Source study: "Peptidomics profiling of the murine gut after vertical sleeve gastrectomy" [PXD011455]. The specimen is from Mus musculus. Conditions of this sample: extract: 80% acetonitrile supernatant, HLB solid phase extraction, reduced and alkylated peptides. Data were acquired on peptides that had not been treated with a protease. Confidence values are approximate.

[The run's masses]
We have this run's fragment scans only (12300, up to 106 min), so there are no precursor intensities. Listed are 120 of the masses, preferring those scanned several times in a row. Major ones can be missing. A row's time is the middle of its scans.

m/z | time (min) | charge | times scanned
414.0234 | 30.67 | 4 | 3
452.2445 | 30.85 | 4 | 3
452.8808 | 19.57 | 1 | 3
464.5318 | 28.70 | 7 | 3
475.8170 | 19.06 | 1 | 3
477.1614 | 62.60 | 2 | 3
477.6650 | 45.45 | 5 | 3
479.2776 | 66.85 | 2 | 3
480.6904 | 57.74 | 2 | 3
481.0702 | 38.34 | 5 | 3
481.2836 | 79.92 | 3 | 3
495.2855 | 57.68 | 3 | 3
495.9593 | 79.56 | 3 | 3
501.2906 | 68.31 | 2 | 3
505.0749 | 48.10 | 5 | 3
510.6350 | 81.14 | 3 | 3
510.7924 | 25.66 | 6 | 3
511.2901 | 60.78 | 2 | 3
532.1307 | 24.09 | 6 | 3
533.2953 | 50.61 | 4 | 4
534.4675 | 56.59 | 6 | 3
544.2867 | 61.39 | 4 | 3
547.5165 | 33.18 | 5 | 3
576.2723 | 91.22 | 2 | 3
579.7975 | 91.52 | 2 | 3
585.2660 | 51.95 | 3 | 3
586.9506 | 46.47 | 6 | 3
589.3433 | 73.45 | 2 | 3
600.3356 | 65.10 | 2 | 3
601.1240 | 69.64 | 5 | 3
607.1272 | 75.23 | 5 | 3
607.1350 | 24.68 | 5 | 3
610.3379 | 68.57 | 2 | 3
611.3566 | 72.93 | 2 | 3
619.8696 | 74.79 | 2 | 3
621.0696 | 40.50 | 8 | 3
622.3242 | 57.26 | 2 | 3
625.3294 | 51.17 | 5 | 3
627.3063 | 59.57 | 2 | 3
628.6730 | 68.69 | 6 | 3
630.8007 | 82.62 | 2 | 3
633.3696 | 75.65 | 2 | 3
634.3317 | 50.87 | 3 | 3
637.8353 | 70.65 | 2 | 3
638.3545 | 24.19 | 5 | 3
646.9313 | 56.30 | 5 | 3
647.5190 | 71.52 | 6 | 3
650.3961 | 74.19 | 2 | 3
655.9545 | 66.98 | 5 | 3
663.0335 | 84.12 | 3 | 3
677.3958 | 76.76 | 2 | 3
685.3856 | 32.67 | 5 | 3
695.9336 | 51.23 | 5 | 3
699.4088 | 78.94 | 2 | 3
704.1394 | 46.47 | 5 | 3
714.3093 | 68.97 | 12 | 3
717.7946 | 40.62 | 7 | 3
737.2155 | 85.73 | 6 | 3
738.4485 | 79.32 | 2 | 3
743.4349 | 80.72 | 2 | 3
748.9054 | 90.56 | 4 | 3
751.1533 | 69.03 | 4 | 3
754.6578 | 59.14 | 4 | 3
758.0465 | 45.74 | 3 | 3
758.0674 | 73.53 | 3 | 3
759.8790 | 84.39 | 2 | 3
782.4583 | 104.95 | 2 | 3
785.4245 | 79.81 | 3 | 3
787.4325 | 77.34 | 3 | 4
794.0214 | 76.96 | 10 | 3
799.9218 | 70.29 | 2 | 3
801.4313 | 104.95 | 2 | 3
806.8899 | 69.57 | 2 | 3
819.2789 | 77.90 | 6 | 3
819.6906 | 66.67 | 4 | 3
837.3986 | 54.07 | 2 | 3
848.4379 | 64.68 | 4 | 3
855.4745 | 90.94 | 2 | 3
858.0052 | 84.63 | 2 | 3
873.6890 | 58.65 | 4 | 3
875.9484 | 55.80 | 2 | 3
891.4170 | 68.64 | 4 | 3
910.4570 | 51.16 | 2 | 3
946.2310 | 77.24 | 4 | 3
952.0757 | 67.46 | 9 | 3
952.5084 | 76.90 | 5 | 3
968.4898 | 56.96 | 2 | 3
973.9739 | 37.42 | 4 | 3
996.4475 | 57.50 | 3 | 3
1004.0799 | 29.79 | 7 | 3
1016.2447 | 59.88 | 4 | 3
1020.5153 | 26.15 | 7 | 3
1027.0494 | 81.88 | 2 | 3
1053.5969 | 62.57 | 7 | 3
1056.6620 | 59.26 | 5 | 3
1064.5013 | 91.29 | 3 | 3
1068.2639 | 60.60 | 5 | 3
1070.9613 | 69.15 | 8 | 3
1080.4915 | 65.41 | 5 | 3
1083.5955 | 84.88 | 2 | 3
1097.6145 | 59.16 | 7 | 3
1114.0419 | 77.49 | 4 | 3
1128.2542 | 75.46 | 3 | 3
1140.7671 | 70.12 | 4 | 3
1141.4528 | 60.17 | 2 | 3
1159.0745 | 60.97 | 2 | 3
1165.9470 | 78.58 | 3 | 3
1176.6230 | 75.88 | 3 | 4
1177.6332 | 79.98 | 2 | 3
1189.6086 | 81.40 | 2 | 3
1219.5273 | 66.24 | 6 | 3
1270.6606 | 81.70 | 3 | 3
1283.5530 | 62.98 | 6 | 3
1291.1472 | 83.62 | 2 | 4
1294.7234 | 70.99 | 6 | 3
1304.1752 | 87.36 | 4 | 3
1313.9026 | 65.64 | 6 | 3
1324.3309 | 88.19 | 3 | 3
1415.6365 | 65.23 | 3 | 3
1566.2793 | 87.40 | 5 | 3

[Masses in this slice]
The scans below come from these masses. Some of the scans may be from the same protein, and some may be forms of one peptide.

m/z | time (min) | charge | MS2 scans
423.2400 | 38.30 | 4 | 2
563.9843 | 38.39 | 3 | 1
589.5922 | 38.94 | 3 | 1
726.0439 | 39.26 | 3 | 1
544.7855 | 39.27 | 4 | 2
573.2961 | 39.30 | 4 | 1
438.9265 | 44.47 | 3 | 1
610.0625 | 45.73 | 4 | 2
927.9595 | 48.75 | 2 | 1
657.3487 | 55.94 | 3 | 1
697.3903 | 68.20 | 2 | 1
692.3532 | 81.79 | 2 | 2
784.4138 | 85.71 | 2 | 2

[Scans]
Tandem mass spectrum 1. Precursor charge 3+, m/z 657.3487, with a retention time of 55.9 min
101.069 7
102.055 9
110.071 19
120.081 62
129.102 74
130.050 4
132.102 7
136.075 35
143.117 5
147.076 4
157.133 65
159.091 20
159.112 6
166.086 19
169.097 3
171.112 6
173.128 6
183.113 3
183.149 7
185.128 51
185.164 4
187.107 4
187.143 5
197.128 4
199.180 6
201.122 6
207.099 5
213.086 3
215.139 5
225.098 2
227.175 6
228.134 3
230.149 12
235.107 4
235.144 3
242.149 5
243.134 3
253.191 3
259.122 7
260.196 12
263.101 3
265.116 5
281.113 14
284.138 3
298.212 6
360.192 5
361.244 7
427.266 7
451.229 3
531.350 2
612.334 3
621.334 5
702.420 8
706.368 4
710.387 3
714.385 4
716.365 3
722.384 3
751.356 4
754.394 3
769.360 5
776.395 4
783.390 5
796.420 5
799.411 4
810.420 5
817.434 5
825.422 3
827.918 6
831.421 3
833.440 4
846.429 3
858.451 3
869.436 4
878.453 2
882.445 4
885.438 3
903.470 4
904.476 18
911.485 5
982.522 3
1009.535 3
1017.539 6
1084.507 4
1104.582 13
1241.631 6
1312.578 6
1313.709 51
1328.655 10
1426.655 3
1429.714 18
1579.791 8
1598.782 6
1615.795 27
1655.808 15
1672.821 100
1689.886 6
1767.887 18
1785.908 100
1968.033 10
Likeliest peptide: ALLGWTSHSISDGNGLTKL
Confidence: 99%
Close rivals: n/a
Fragment assignments:
- y1, 132.102
- y2, 260.196
- y3, 361.244
- y5, 531.350
- y7, 702.420
- y8, 817.434
- y9, 904.476
- y10, 1017.539
- y11, 1104.582
- y12, 1241.631
- y12++, 621.334
- y13, 1328.655
- y14, 1429.714
- y15, 1615.795
- y16, 1672.821
- y17, 1785.908
- b2, 185.128
- b3, 298.212
- y12-H2O++, 612.334
- y14-H2O++, 706.368
- y15-NH3, 1598.782
- y15-H2O++, 799.411
- y16-NH3, 1655.808
- y16-H2O++, 827.918
- y17-H2O, 1767.887
- a2, 157.133
- internal LG-CO, 143.117
- internal LG, 171.112
- internal SI-CO, 173.128
- internal SI-H2O, 183.113
- internal LT-CO, 187.143
- internal LT-H2O, 197.128
- internal LL-CO, 199.180
- internal SI, 201.122
- internal LT, 215.139
- internal SH, 225.098
- internal LL, 227.175
- internal TK, 230.149
- Imm-H, 110.071
- Imm-W, 159.091

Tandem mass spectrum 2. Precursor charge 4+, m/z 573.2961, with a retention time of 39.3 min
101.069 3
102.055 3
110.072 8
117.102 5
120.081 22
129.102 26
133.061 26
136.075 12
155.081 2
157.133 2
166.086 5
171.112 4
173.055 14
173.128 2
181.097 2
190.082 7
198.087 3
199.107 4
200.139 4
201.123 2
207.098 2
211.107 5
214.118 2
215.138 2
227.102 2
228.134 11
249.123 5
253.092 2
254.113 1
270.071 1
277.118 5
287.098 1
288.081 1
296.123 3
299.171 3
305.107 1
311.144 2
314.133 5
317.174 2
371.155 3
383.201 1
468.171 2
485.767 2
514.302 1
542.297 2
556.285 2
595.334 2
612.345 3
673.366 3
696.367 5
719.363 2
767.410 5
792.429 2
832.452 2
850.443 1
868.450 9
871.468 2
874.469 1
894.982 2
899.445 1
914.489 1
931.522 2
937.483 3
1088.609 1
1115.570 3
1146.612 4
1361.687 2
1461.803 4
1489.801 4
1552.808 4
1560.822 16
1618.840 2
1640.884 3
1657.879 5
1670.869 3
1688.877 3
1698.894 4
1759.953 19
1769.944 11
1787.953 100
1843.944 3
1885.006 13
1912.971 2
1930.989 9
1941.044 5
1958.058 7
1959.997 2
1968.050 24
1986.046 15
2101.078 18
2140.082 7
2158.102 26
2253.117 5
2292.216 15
Likeliest peptide: VQAKSWTLKKHFEGFPTDGN
Confidence: 99%
Close rivals: n/a
Fragment assignments:
- y1, 133.061
- y2, 190.082
- y3, 305.107
- b2, 228.134
- b3, 299.171
- b5, 514.302
- b13++, 792.429
- b14, 1640.884
- b15, 1787.953
- b16, 1885.006
- b17, 1986.046
- b18, 2101.078
- b19, 2158.102
- y2-NH3, 173.055
- y3-H2O, 287.098
- y3-NH3, 288.081
- b2-NH3, 211.107
- b15-H2O, 1769.944
- b17-H2O, 1968.050
- b19-H2O, 2140.082
- a2, 200.139
- a15, 1759.953
- a17, 1958.058
- internal PT-CO, 171.112
- internal PT-H2O, 181.097
- internal PT, 199.107
- internal TL, 215.138
- internal FE-CO, 249.123
- internal FE, 277.118
- internal PTD-H2O, 296.123
- internal PTD, 314.133
- internal PTDG, 371.155
- Imm-E, 102.055
- Imm-H, 110.072
- Imm-F, 120.081

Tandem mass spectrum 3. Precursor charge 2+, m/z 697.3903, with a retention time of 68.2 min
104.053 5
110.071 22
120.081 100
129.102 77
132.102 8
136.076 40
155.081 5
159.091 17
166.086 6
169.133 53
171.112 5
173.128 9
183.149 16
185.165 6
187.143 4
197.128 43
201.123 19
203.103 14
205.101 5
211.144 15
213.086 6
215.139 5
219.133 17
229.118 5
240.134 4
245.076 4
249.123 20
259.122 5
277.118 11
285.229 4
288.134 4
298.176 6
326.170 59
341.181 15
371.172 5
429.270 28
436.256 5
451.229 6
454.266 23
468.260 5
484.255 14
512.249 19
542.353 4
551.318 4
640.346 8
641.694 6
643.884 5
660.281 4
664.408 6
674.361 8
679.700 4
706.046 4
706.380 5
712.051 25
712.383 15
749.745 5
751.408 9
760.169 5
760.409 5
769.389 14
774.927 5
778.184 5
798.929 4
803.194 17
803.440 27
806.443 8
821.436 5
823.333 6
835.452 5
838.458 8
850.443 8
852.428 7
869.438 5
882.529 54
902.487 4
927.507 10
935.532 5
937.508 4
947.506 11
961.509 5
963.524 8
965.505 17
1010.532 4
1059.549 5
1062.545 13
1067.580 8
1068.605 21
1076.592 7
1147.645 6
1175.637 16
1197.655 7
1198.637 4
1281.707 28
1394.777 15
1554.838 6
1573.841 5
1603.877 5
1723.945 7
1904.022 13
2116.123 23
Likeliest peptide: PVEWPDKLPLSL
Confidence: 99%
Close rivals: n/a
Fragment assignments:
- y1, 132.102
- y2, 219.133
- y4, 429.270
- y5, 542.353
- y8, 882.529
- y9, 1068.605
- y10, 1197.655
- b2, 197.128
- b3, 326.170
- b4, 512.249
- b7, 852.428
- b8, 965.505
- b9, 1062.545
- b10, 1175.637
- y2-H2O, 201.123
- y11-NH3++, 640.346
- b8-H2O, 947.506
- a2, 169.133
- a3, 298.176
- a4, 484.255
- a8, 937.508
- a10, 1147.645
- internal PDK, 341.181
- internal PDKL, 454.266
- internal PDKLP, 551.318
- Imm-W, 159.091

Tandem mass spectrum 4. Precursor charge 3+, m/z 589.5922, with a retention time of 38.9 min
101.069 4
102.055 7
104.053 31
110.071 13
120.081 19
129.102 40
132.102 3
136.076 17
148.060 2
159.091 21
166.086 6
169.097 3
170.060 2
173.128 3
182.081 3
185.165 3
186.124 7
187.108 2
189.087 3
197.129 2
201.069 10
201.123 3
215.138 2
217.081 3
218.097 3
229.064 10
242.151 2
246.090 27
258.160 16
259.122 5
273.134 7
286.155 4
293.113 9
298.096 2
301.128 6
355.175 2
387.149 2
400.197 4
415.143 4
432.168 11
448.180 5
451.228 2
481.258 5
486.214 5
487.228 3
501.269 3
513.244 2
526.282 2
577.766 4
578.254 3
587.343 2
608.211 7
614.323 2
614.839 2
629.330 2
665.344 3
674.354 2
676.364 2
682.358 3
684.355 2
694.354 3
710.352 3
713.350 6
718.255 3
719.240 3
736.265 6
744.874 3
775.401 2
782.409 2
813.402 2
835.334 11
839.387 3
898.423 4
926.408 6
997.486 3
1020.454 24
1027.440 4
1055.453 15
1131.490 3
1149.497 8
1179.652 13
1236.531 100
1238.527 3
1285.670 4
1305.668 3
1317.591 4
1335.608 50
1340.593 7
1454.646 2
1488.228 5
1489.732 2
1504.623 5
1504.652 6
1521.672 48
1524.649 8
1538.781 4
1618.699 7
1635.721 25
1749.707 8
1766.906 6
Likeliest peptide: MNWVSEGKVQC(cam)HEY
Confidence: 99%
Close rivals: n/a
Fragment assignments:
- y1, 182.081
- y3, 448.180
- y4, 608.211
- y5, 736.265
- y6, 835.334
- y8, 1020.454
- y9, 1149.497
- y10, 1236.531
- y11, 1335.608
- y12, 1521.672
- y13, 1635.721
- b2, 246.090
- b3, 432.168
- y2-H2O, 293.113
- y5-H2O, 718.255
- y5-NH3, 719.240
- y9-H2O, 1131.490
- y11-H2O, 1317.591
- y12-NH3, 1504.652
- y13-NH3, 1618.699
- b2-NH3, 229.064
- b3-NH3, 415.143
- a2, 218.097
- internal VS-H2O, 169.097
- internal GK, 186.124
- internal VS, 187.108
- internal SE-CO, 189.087
- internal SE, 217.081
- internal WV-CO, 258.160
- internal NW-CO, 273.134
- internal WV, 286.155
- internal C(cam)H, 298.096
- internal NW, 301.128
- internal NWV, 400.197
- internal NWVS, 487.228
- Imm-Q, 101.069
- Imm-E, 102.055
- Imm-M, 104.053
- Imm-H, 110.071
- Imm-Y, 136.076
- Imm-W, 159.091

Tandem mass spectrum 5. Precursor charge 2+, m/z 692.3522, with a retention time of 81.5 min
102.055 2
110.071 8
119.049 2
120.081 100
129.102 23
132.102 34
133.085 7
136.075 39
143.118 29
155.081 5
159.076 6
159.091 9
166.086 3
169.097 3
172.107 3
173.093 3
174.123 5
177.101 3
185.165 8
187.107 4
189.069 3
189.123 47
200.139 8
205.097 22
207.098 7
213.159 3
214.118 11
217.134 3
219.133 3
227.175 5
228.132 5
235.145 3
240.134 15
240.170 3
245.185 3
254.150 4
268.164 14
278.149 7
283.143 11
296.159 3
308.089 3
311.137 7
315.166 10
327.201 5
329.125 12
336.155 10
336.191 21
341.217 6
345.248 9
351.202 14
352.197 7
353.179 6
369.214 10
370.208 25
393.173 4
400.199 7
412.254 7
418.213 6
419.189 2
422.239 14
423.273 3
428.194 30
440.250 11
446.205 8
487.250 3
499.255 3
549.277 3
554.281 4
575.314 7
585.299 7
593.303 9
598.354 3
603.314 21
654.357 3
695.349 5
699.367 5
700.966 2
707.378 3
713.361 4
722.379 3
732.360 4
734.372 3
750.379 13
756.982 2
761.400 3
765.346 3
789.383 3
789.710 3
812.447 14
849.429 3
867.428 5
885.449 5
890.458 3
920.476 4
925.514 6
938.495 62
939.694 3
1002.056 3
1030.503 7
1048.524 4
Likeliest peptide: GTVGMPGLTAYFGL
Confidence: 99%
Close rivals: n/a
Fragment assignments:
- y1, 132.102
- y2, 189.123
- y3, 336.191
- y4, 499.255
- y9, 938.495
- b2, 159.076
- b4, 315.166
- b5, 446.205
- b8, 713.361
- b10, 885.449
- b11, 1048.524
- y9-H2O, 920.476
- b3-H2O, 240.134
- b5-H2O, 428.194
- b8-H2O, 695.349
- b10-H2O, 867.428
- b11-H2O, 1030.503
- a5, 418.213
- internal PG, 155.081
- internal TA, 173.093
- internal FG-CO, 177.101
- internal GM, 189.069
- internal FG, 205.097
- internal PGL, 268.164
- internal YF-CO, 283.143
- internal YF, 311.137
- internal TAY, 336.155
- internal PGLT, 369.214
- internal PGLTA, 440.250
- internal PGLTAY, 603.314
- Imm-F, 120.081
- Imm-Y, 136.075

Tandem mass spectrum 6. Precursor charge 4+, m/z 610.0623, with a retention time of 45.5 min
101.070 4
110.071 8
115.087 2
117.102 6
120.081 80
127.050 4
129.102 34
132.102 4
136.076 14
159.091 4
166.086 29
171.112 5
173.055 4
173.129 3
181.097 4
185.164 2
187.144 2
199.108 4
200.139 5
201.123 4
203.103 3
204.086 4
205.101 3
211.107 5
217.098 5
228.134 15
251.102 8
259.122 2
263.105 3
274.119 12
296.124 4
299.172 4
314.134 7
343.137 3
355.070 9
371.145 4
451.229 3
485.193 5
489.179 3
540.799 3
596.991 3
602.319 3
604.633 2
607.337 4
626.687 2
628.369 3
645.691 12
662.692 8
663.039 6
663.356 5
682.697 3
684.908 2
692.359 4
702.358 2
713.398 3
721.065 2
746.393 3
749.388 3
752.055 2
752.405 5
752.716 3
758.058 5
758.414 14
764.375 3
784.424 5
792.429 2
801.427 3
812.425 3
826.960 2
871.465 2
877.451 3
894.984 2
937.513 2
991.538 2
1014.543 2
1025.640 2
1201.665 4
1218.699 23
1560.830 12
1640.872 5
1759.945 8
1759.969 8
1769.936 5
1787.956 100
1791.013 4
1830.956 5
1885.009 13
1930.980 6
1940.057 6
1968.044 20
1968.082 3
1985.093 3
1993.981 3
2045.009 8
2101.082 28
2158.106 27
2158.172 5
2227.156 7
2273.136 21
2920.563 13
Relative to scan 2, the neutral mass is about 147.06 Da heavier. Recurring here: that scan's b2, b3, b13++, b15, b16, b18 and b19.
Likeliest peptide: VQAKSWTLKKHFEGFPTDGNF
Confidence: 99%
Close rivals: n/a
Fragment assignments:
- y1, 166.086
- b2, 228.134
- b3, 299.172
- b7, 801.427
- b13++, 792.429
- b15, 1787.956
- b16, 1885.009
- b17+++, 662.692
- b18, 2101.082
- b19, 2158.106
- b20+++, 758.058
- y2-NH3, 263.105
- b2-NH3, 211.107
- b15-H2O, 1769.936
- b17-H2O, 1968.044
- a2, 200.139
- a15, 1759.969
- internal PT-CO, 171.112
- internal DG, 173.055
- internal PT-H2O, 181.097
- internal PT, 199.108
- internal SW, 274.119
- internal PTD-H2O, 296.124
- internal PTD, 314.134
- Imm-Q, 101.070
- Imm-H, 110.071
- Imm-F, 120.081
- Imm-W, 159.091

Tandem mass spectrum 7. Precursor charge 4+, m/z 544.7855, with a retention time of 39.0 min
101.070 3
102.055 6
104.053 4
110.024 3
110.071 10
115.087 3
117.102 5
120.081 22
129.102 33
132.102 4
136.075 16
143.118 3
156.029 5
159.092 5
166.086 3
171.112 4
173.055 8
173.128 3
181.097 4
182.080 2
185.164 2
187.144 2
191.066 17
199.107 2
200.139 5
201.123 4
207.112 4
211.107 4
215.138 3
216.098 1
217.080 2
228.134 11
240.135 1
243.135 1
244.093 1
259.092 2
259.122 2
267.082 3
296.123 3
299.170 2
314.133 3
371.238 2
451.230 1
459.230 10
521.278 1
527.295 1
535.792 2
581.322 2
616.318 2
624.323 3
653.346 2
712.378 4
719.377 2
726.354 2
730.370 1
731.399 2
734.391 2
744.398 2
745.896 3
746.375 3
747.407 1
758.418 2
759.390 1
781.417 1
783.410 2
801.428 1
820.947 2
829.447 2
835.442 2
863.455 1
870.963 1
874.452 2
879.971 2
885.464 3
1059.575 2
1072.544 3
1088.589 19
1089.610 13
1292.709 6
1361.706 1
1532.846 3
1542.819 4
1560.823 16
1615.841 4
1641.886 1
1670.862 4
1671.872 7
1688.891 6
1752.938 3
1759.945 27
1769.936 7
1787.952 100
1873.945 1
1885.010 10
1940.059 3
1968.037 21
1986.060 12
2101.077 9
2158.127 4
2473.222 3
Against scan 2, the neutral mass is about 114.04 Da lighter. Shared peaks include that scan's b2, b3, b15, b16, b17 and b18. Moved by the same mass: that scan's y3 to 191.066 (y2 here).
Likeliest peptide: VQAKSWTLKKHFEGFPTDG
Confidence: 90%
Close rivals: n/a
Fragment assignments:
- y2, 191.066
- b2, 228.134
- b3, 299.170
- b7, 801.428
- b14++, 820.947
- b15, 1787.952
- b16, 1885.010
- b17, 1986.060
- b18, 2101.077
- y2-H2O, 173.055
- y13-NH3++, 730.370
- b2-NH3, 211.107
- b7-H2O, 783.410
- b15-H2O, 1769.936
- b17-H2O, 1968.037
- a2, 200.139
- internal PT-CO, 171.112
- internal PT-H2O, 181.097
- internal TL-CO, 187.144
- internal PT, 199.107
- internal TL, 215.138
- internal TD, 217.080
- internal PTD-H2O, 296.123
- internal PTD, 314.133
- Imm-Q, 101.070
- Imm-E, 102.055
- Imm-H, 110.071
- Imm-F, 120.081
- Imm-W, 159.092

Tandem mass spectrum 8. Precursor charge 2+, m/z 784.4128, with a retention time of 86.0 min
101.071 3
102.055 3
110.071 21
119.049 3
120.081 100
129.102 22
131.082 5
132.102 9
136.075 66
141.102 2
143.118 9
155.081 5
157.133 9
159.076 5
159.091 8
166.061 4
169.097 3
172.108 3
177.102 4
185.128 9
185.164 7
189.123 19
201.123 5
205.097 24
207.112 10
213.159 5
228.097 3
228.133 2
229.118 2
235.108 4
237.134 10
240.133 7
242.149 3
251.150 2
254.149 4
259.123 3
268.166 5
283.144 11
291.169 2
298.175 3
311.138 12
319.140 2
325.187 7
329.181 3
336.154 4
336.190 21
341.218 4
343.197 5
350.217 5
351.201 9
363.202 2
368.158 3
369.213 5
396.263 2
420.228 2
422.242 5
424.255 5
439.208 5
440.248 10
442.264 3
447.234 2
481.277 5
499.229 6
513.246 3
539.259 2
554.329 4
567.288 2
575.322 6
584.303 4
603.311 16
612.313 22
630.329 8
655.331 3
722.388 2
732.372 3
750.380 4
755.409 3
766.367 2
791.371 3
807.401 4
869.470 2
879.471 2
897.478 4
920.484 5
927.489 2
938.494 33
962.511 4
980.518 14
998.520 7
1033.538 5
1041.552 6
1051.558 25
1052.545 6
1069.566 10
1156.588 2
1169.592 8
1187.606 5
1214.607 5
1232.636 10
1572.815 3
Against scan 5, the neutral mass is about 184.12 Da heavier. Shared peaks include scan 5's y1, y2, y3 and y9. Shifted by that mass: scan 5's b2 to 343.197 (b4 here), b5 to 630.329 (b7 here), b8 to 897.478 (b10 here), b10 to 1069.566 (b12 here), b11 to 1232.636 (b13 here).
Likeliest peptide: ALGTVGMPGLTAYFGL
Confidence: 99%
Close rivals: n/a
Fragment assignments:
- y1, 132.102
- y2, 189.123
- y3, 336.190
- y9, 938.494
- b2, 185.128
- b3, 242.149
- b4, 343.197
- b5, 442.264
- b7, 630.329
- b10, 897.478
- b11, 998.520
- b12, 1069.566
- b13, 1232.636
- y9-H2O, 920.484
- b4-H2O, 325.187
- b5-H2O, 424.255
- b6-H2O, 481.277
- b7-H2O, 612.313
- b10-H2O, 879.471
- b11-H2O, 980.518
- b12-H2O, 1051.558
- b13-H2O, 1214.607
- a2, 157.133
- internal GT-CO, 131.082
- internal PG, 155.081
- internal GT, 159.076
- internal FG-CO, 177.102
- internal TV, 201.123
- internal FG, 205.097
- internal AY-CO, 207.112
- internal AY, 235.108
- internal PGL, 268.166
- internal YF-CO, 283.144
- internal YF, 311.138
- internal TAY, 336.154
- internal YFG, 368.158
- internal PGLT, 369.213
- internal PGLTA, 440.248
- internal PGLTAY, 603.311
- Imm-F, 120.081
- Imm-Y, 136.075

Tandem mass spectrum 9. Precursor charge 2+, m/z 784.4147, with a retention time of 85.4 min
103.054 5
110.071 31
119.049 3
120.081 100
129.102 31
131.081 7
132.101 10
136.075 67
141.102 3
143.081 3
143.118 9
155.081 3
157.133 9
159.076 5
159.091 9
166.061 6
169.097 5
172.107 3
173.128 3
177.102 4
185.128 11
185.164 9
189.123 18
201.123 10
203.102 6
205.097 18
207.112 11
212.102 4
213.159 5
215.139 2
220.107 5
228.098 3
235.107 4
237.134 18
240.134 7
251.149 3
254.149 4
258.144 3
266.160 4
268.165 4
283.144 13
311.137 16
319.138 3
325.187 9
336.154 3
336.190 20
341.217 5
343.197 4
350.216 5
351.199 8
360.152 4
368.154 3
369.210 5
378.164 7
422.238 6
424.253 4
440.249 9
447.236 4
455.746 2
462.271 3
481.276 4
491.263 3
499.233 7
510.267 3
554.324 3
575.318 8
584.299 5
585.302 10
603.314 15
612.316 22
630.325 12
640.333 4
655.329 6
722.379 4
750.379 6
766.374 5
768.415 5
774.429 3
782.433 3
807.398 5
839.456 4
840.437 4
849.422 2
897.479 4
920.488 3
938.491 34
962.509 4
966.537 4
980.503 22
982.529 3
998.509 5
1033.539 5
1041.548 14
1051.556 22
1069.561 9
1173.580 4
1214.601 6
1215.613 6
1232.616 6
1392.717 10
Same precursor as scan 8. Recurring here: that scan's b7, b10, b12, b13, y1, y2, y3 and y9.
Likeliest peptide: ALGTVGMPGLTAYFGL
Confidence: 99%
Close rivals: n/a
Fragment assignments:
- y1, 132.101
- y2, 189.123
- y3, 336.190
- y9, 938.491
- b2, 185.128
- b4, 343.197
- b7, 630.325
- b10, 897.479
- b12, 1069.561
- b13, 1232.616
- y9-H2O, 920.488
- b4-H2O, 325.187
- b5-H2O, 424.253
- b6-H2O, 481.276
- b7-H2O, 612.316
- b12-H2O, 1051.556
- b13-H2O, 1214.601
- a2, 157.133
- internal GT-CO, 131.081
- internal PG, 155.081
- internal GT, 159.076
- internal TV-CO, 173.128
- internal FG-CO, 177.102
- internal TV, 201.123
- internal FG, 205.097
- internal AY-CO, 207.112
- internal LT, 215.139
- internal AY, 235.107
- internal GTV-H2O, 240.134
- internal GTV, 258.144
- internal PGL, 268.165
- internal YF-CO, 283.144
- internal YF, 311.137
- internal TAY, 336.154
- internal PGLT, 369.210
- internal PGLTA, 440.249
- internal PGLTAY, 603.314
- Imm-F, 120.081
- Imm-Y, 136.075
- b13-H2O iso1, 1215.613

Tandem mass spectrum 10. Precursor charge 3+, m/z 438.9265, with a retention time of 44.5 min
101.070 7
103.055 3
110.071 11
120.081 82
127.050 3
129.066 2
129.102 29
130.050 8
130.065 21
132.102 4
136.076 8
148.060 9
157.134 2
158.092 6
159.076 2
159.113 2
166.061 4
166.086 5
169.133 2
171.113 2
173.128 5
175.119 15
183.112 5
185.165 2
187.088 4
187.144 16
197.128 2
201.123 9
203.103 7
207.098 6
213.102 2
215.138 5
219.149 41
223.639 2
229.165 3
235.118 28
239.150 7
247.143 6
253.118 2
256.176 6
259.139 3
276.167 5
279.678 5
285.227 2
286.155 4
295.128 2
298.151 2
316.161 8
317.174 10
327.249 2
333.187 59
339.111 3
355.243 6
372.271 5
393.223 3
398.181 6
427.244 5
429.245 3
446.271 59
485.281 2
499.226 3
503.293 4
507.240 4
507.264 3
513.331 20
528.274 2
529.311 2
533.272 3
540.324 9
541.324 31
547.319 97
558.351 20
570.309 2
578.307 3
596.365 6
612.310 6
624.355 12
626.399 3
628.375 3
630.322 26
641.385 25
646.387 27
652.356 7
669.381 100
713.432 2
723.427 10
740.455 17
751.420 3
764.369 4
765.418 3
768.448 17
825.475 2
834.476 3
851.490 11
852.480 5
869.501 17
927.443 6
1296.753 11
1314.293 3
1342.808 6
Likeliest peptide: VRVWQVTIGTR
Confidence: 90%
Close rivals: n/a
Fragment assignments:
- y1, 175.119
- y2, 276.167
- y3, 333.187
- y4, 446.271
- y4++, 223.639
- y5, 547.319
- y6, 646.387
- b2, 256.176
- b3, 355.243
- b4, 541.324
- b5, 669.381
- b6, 768.448
- b7, 869.501
- y1-NH3, 158.092
- y2-NH3, 259.139
- y3-NH3, 316.161
- y4-NH3, 429.245
- y5-H2O, 529.311
- y6-H2O, 628.375
- b2-NH3, 239.150
- b2-NH3++, 120.081
- b5-NH3, 652.356
- b6-NH3, 751.420
- b7-H2O, 851.490
- b7-NH3, 852.480
- a3, 327.249
- a4, 513.331
- a5, 641.385
- a6, 740.455
- internal GT, 159.076
- internal IG, 171.113
- internal VT-CO, 173.128
- internal VT-H2O, 183.112
- internal TI-CO, 187.144
- internal TI-H2O, 197.128
- internal VT, 201.123
- internal TI, 215.138
- internal VW, 286.155
- internal RVWQ, 570.309
- Imm-Q, 101.070

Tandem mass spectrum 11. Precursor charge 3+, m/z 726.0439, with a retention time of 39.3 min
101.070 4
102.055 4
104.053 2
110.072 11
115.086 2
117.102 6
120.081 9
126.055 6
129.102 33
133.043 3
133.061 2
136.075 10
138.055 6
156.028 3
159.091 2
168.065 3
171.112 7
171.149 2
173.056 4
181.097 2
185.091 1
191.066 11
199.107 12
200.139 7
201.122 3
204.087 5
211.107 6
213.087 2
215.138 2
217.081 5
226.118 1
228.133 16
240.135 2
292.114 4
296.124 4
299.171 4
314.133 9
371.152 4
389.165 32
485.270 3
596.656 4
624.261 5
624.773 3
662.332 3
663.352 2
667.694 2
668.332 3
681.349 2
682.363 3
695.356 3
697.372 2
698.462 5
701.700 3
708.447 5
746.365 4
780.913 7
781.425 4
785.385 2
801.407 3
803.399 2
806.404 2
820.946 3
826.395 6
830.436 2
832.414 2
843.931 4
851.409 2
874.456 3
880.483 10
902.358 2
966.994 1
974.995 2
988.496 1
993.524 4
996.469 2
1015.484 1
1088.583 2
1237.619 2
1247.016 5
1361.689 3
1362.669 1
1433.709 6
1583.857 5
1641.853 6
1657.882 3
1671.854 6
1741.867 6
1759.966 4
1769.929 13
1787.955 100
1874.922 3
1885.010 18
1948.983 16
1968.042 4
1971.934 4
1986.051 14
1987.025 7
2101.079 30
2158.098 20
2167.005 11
Same neutral mass as scan 7, at another charge and at about the same time. The peaks in common include scan 7's b2, b3, b14++, b15, b16, b17, b18 and y2.
Likeliest peptide: VQAKSWTLKKHFEGFPTDG
Confidence: 90%
Close rivals: n/a
Fragment assignments:
- y2, 191.066
- y3, 292.114
- y4, 389.165
- y17, 1948.983
- y17++, 974.995
- b2, 228.133
- b3, 299.171
- b13, 1583.857
- b14++, 820.946
- b15, 1787.955
- b16, 1885.010
- b17, 1986.051
- b17++, 993.524
- b18, 2101.079
- y2-H2O, 173.056
- y4-H2O, 371.152
- b2-NH3, 211.107
- b6-H2O, 682.363
- b15-H2O, 1769.929
- b17-H2O, 1968.042
- a2, 200.139
- a15, 1759.966
- internal PT-CO, 171.112
- internal PT-H2O, 181.097
- internal PT, 199.107
- internal TL, 215.138
- internal TD, 217.081
- internal PTD-H2O, 296.124
- internal PTD, 314.133
- Imm-Q, 101.070
- Imm-E, 102.055
- Imm-H, 110.072
- Imm-F, 120.081
- Imm-W, 159.091

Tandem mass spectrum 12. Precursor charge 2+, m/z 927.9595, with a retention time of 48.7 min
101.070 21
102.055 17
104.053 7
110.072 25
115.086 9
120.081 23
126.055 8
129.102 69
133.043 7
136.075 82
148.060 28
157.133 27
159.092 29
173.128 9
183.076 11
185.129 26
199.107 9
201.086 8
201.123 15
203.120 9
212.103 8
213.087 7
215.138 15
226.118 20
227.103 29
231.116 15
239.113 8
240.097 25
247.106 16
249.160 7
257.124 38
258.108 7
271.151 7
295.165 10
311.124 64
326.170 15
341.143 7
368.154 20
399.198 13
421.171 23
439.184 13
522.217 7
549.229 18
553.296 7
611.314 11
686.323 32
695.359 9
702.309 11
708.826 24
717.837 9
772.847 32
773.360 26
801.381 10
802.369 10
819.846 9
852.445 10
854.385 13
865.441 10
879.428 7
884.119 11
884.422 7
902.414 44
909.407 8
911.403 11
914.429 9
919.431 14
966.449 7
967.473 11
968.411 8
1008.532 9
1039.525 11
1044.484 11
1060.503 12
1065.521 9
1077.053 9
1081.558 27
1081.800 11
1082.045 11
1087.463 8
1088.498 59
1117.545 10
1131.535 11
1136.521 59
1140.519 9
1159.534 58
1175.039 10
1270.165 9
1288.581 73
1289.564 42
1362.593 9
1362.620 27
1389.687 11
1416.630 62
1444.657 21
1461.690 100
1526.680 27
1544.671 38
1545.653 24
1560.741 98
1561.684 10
Likeliest peptide: NRTGPC(cam)PQGPAPEVVIY
Confidence: 90%
Close rivals: n/a
Fragment assignments:
- y2, 295.165
- b2, 271.151
- b11, 1136.521
- b13, 1362.620
- b14, 1461.690
- b14-NH3, 1444.657
- internal GPA, 226.118
- internal PEV, 326.170
- Imm-Q, 101.070
- Imm-E, 102.055
- Imm-C(cam), 133.043
- Imm-Y, 136.075

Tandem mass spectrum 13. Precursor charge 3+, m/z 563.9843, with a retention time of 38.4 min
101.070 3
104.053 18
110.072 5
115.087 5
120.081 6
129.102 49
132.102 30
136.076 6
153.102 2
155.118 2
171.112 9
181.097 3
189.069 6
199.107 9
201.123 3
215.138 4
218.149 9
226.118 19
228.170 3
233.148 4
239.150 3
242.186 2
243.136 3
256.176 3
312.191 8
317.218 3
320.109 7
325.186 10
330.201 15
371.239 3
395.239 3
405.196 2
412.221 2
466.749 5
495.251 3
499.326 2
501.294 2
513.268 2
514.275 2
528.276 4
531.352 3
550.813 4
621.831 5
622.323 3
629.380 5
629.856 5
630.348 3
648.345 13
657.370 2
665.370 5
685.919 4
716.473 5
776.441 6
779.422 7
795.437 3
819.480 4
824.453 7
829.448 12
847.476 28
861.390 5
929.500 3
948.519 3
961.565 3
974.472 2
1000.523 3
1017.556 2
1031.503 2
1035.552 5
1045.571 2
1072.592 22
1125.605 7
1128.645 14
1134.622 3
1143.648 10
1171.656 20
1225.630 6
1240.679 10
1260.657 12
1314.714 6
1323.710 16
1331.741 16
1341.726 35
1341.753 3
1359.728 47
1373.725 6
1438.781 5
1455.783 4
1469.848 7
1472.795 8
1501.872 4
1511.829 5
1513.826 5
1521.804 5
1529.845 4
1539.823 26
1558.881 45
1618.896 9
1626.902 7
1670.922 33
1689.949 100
Likeliest peptide: MGMLKGENLGKTIVKA
Confidence: 99%
Close rivals: n/a
Fragment assignments:
- y2, 218.149
- y3, 317.218
- y5, 531.352
- y7, 716.473
- y12++, 629.380
- y13++, 685.919
- y14, 1501.872
- y14+++, 501.294
- y15, 1558.881
- b2, 189.069
- b3, 320.109
- b8, 861.390
- b9, 974.472
- b10, 1031.503
- b12, 1260.657
- b13, 1373.725
- b14, 1472.795
- y2-NH3, 201.123
- b14-NH3, 1455.783
- Imm-M, 104.053

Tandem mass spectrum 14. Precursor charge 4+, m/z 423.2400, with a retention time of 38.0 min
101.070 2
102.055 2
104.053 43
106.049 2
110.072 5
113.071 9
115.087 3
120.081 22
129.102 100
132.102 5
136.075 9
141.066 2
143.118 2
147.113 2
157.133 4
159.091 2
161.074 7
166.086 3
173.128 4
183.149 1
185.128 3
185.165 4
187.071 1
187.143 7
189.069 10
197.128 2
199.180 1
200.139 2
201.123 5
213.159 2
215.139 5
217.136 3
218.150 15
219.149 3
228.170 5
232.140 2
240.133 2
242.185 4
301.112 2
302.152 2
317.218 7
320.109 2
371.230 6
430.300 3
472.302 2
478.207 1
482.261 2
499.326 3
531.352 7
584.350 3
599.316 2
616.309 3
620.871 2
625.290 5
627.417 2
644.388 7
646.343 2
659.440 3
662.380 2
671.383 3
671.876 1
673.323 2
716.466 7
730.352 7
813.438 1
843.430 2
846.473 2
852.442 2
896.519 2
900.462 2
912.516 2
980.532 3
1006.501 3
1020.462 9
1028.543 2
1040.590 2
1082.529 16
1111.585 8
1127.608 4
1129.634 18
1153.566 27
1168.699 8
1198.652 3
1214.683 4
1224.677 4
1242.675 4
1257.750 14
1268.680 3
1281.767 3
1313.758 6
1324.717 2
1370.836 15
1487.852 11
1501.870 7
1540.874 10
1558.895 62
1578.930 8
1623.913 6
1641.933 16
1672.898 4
Same neutral mass as scan 13, at another charge and at about the same time. Recurring here: that scan's b2, b3, y2, y3, y5, y7, y14 and y15.
Likeliest peptide: MGMLKGENLGKTIVKA
Confidence: 99%
Close rivals: n/a
Fragment assignments:
- y2, 218.150
- y3, 317.218
- y4, 430.300
- y5, 531.352
- y6, 659.440
- y7, 716.466
- y9++, 472.302
- y12, 1257.750
- y13, 1370.836
- y14, 1501.870
- y15, 1558.895
- b2, 189.069
- b3, 320.109
- y2-H2O, 200.139
- y2-NH3, 201.123
- y12-NH3++, 620.871
- y15-H2O, 1540.874
- a2, 161.074
- internal GEN, 301.112
- internal GML, 302.152
- Imm-E, 102.055
- Imm-M, 104.053

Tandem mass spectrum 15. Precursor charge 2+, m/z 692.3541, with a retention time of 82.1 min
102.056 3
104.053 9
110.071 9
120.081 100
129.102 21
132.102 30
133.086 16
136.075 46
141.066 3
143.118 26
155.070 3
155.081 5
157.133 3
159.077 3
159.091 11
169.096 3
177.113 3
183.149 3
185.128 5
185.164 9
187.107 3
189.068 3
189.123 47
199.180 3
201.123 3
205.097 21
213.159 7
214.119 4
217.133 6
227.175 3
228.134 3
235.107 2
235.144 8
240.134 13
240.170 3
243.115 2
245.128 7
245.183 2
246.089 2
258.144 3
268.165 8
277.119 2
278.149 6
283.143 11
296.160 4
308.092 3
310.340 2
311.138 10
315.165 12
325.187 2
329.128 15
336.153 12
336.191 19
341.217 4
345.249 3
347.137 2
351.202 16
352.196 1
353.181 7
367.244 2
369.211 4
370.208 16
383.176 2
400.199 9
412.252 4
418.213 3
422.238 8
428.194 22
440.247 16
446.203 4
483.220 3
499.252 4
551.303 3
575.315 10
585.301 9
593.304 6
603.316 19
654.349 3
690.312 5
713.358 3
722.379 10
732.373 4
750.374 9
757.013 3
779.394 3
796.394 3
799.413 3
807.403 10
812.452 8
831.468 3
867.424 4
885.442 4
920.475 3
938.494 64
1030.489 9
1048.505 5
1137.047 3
The same precursor as scan 5. Shared peaks include scan 5's b8, b10, b11, y1, y2, y3, y4 and y9.
Likeliest peptide: GTVGMPGLTAYFGL
Confidence: 99%
Close rivals: n/a
Fragment assignments:
- y1, 132.102
- y2, 189.123
- y3, 336.191
- y4, 499.252
- y9, 938.494
- b2, 159.077
- b3, 258.144
- b4, 315.165
- b5, 446.203
- b8, 713.358
- b10, 885.442
- b11, 1048.505
- y9-H2O, 920.475
- b2-H2O, 141.066
- b3-H2O, 240.134
- b5-H2O, 428.194
- b9-H2O, 796.394
- b10-H2O, 867.424
- b11-H2O, 1030.489
- a5, 418.213
- internal PG, 155.081
- internal GM, 189.068
- internal TV, 201.123
- internal FG, 205.097
- internal AY, 235.107
- internal PGL, 268.165
- internal YF-CO, 283.143
- internal YF, 311.138
- internal TAY, 336.153
- internal PGLT, 369.211
- internal PGLTA, 440.247
- internal TAYF, 483.220
- internal PGLTAY, 603.316
- Imm-M, 104.053
- Imm-F, 120.081
- Imm-Y, 136.075

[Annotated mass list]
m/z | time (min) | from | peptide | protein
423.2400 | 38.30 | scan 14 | MGMLKGENLGKTIVKA | Ptgr1
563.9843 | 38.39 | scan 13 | MGMLKGENLGKTIVKA | Ptgr1
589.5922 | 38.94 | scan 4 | MNWVSEGKVQC(cam)HEY | Ptgr1
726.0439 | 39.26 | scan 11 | VQAKSWTLKKHFEGFPTDG | Ptgr1
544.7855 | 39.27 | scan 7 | VQAKSWTLKKHFEGFPTDG | Ptgr1
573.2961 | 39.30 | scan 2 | VQAKSWTLKKHFEGFPTDGN | Ptgr1
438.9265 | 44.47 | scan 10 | VRVWQVTIGTR | Rack1
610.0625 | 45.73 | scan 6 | VQAKSWTLKKHFEGFPTDGNF | Ptgr1
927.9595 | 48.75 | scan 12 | NRTGPC(cam)PQGPAPEVVIY | Ptgr1
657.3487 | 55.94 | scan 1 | ALLGWTSHSISDGNGLTKL | Ptgr1
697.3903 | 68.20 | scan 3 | PVEWPDKLPLSL | Ptgr1
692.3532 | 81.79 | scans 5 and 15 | GTVGMPGLTAYFGL | Ptgr1
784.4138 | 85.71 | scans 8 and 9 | ALGTVGMPGLTAYFGL | Ptgr1

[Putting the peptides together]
- Scans 1, 2, 3, 4, 5, 6, 7, 8, 9, 11, 12, 13, 14 and 15: 10 peptides of Prostaglandin reductase 1 (Ptgr1, Q91YR9). These scans cover residues 2-22, 87-133, 246-262, 288-301 and 314-329 of its 329 residues.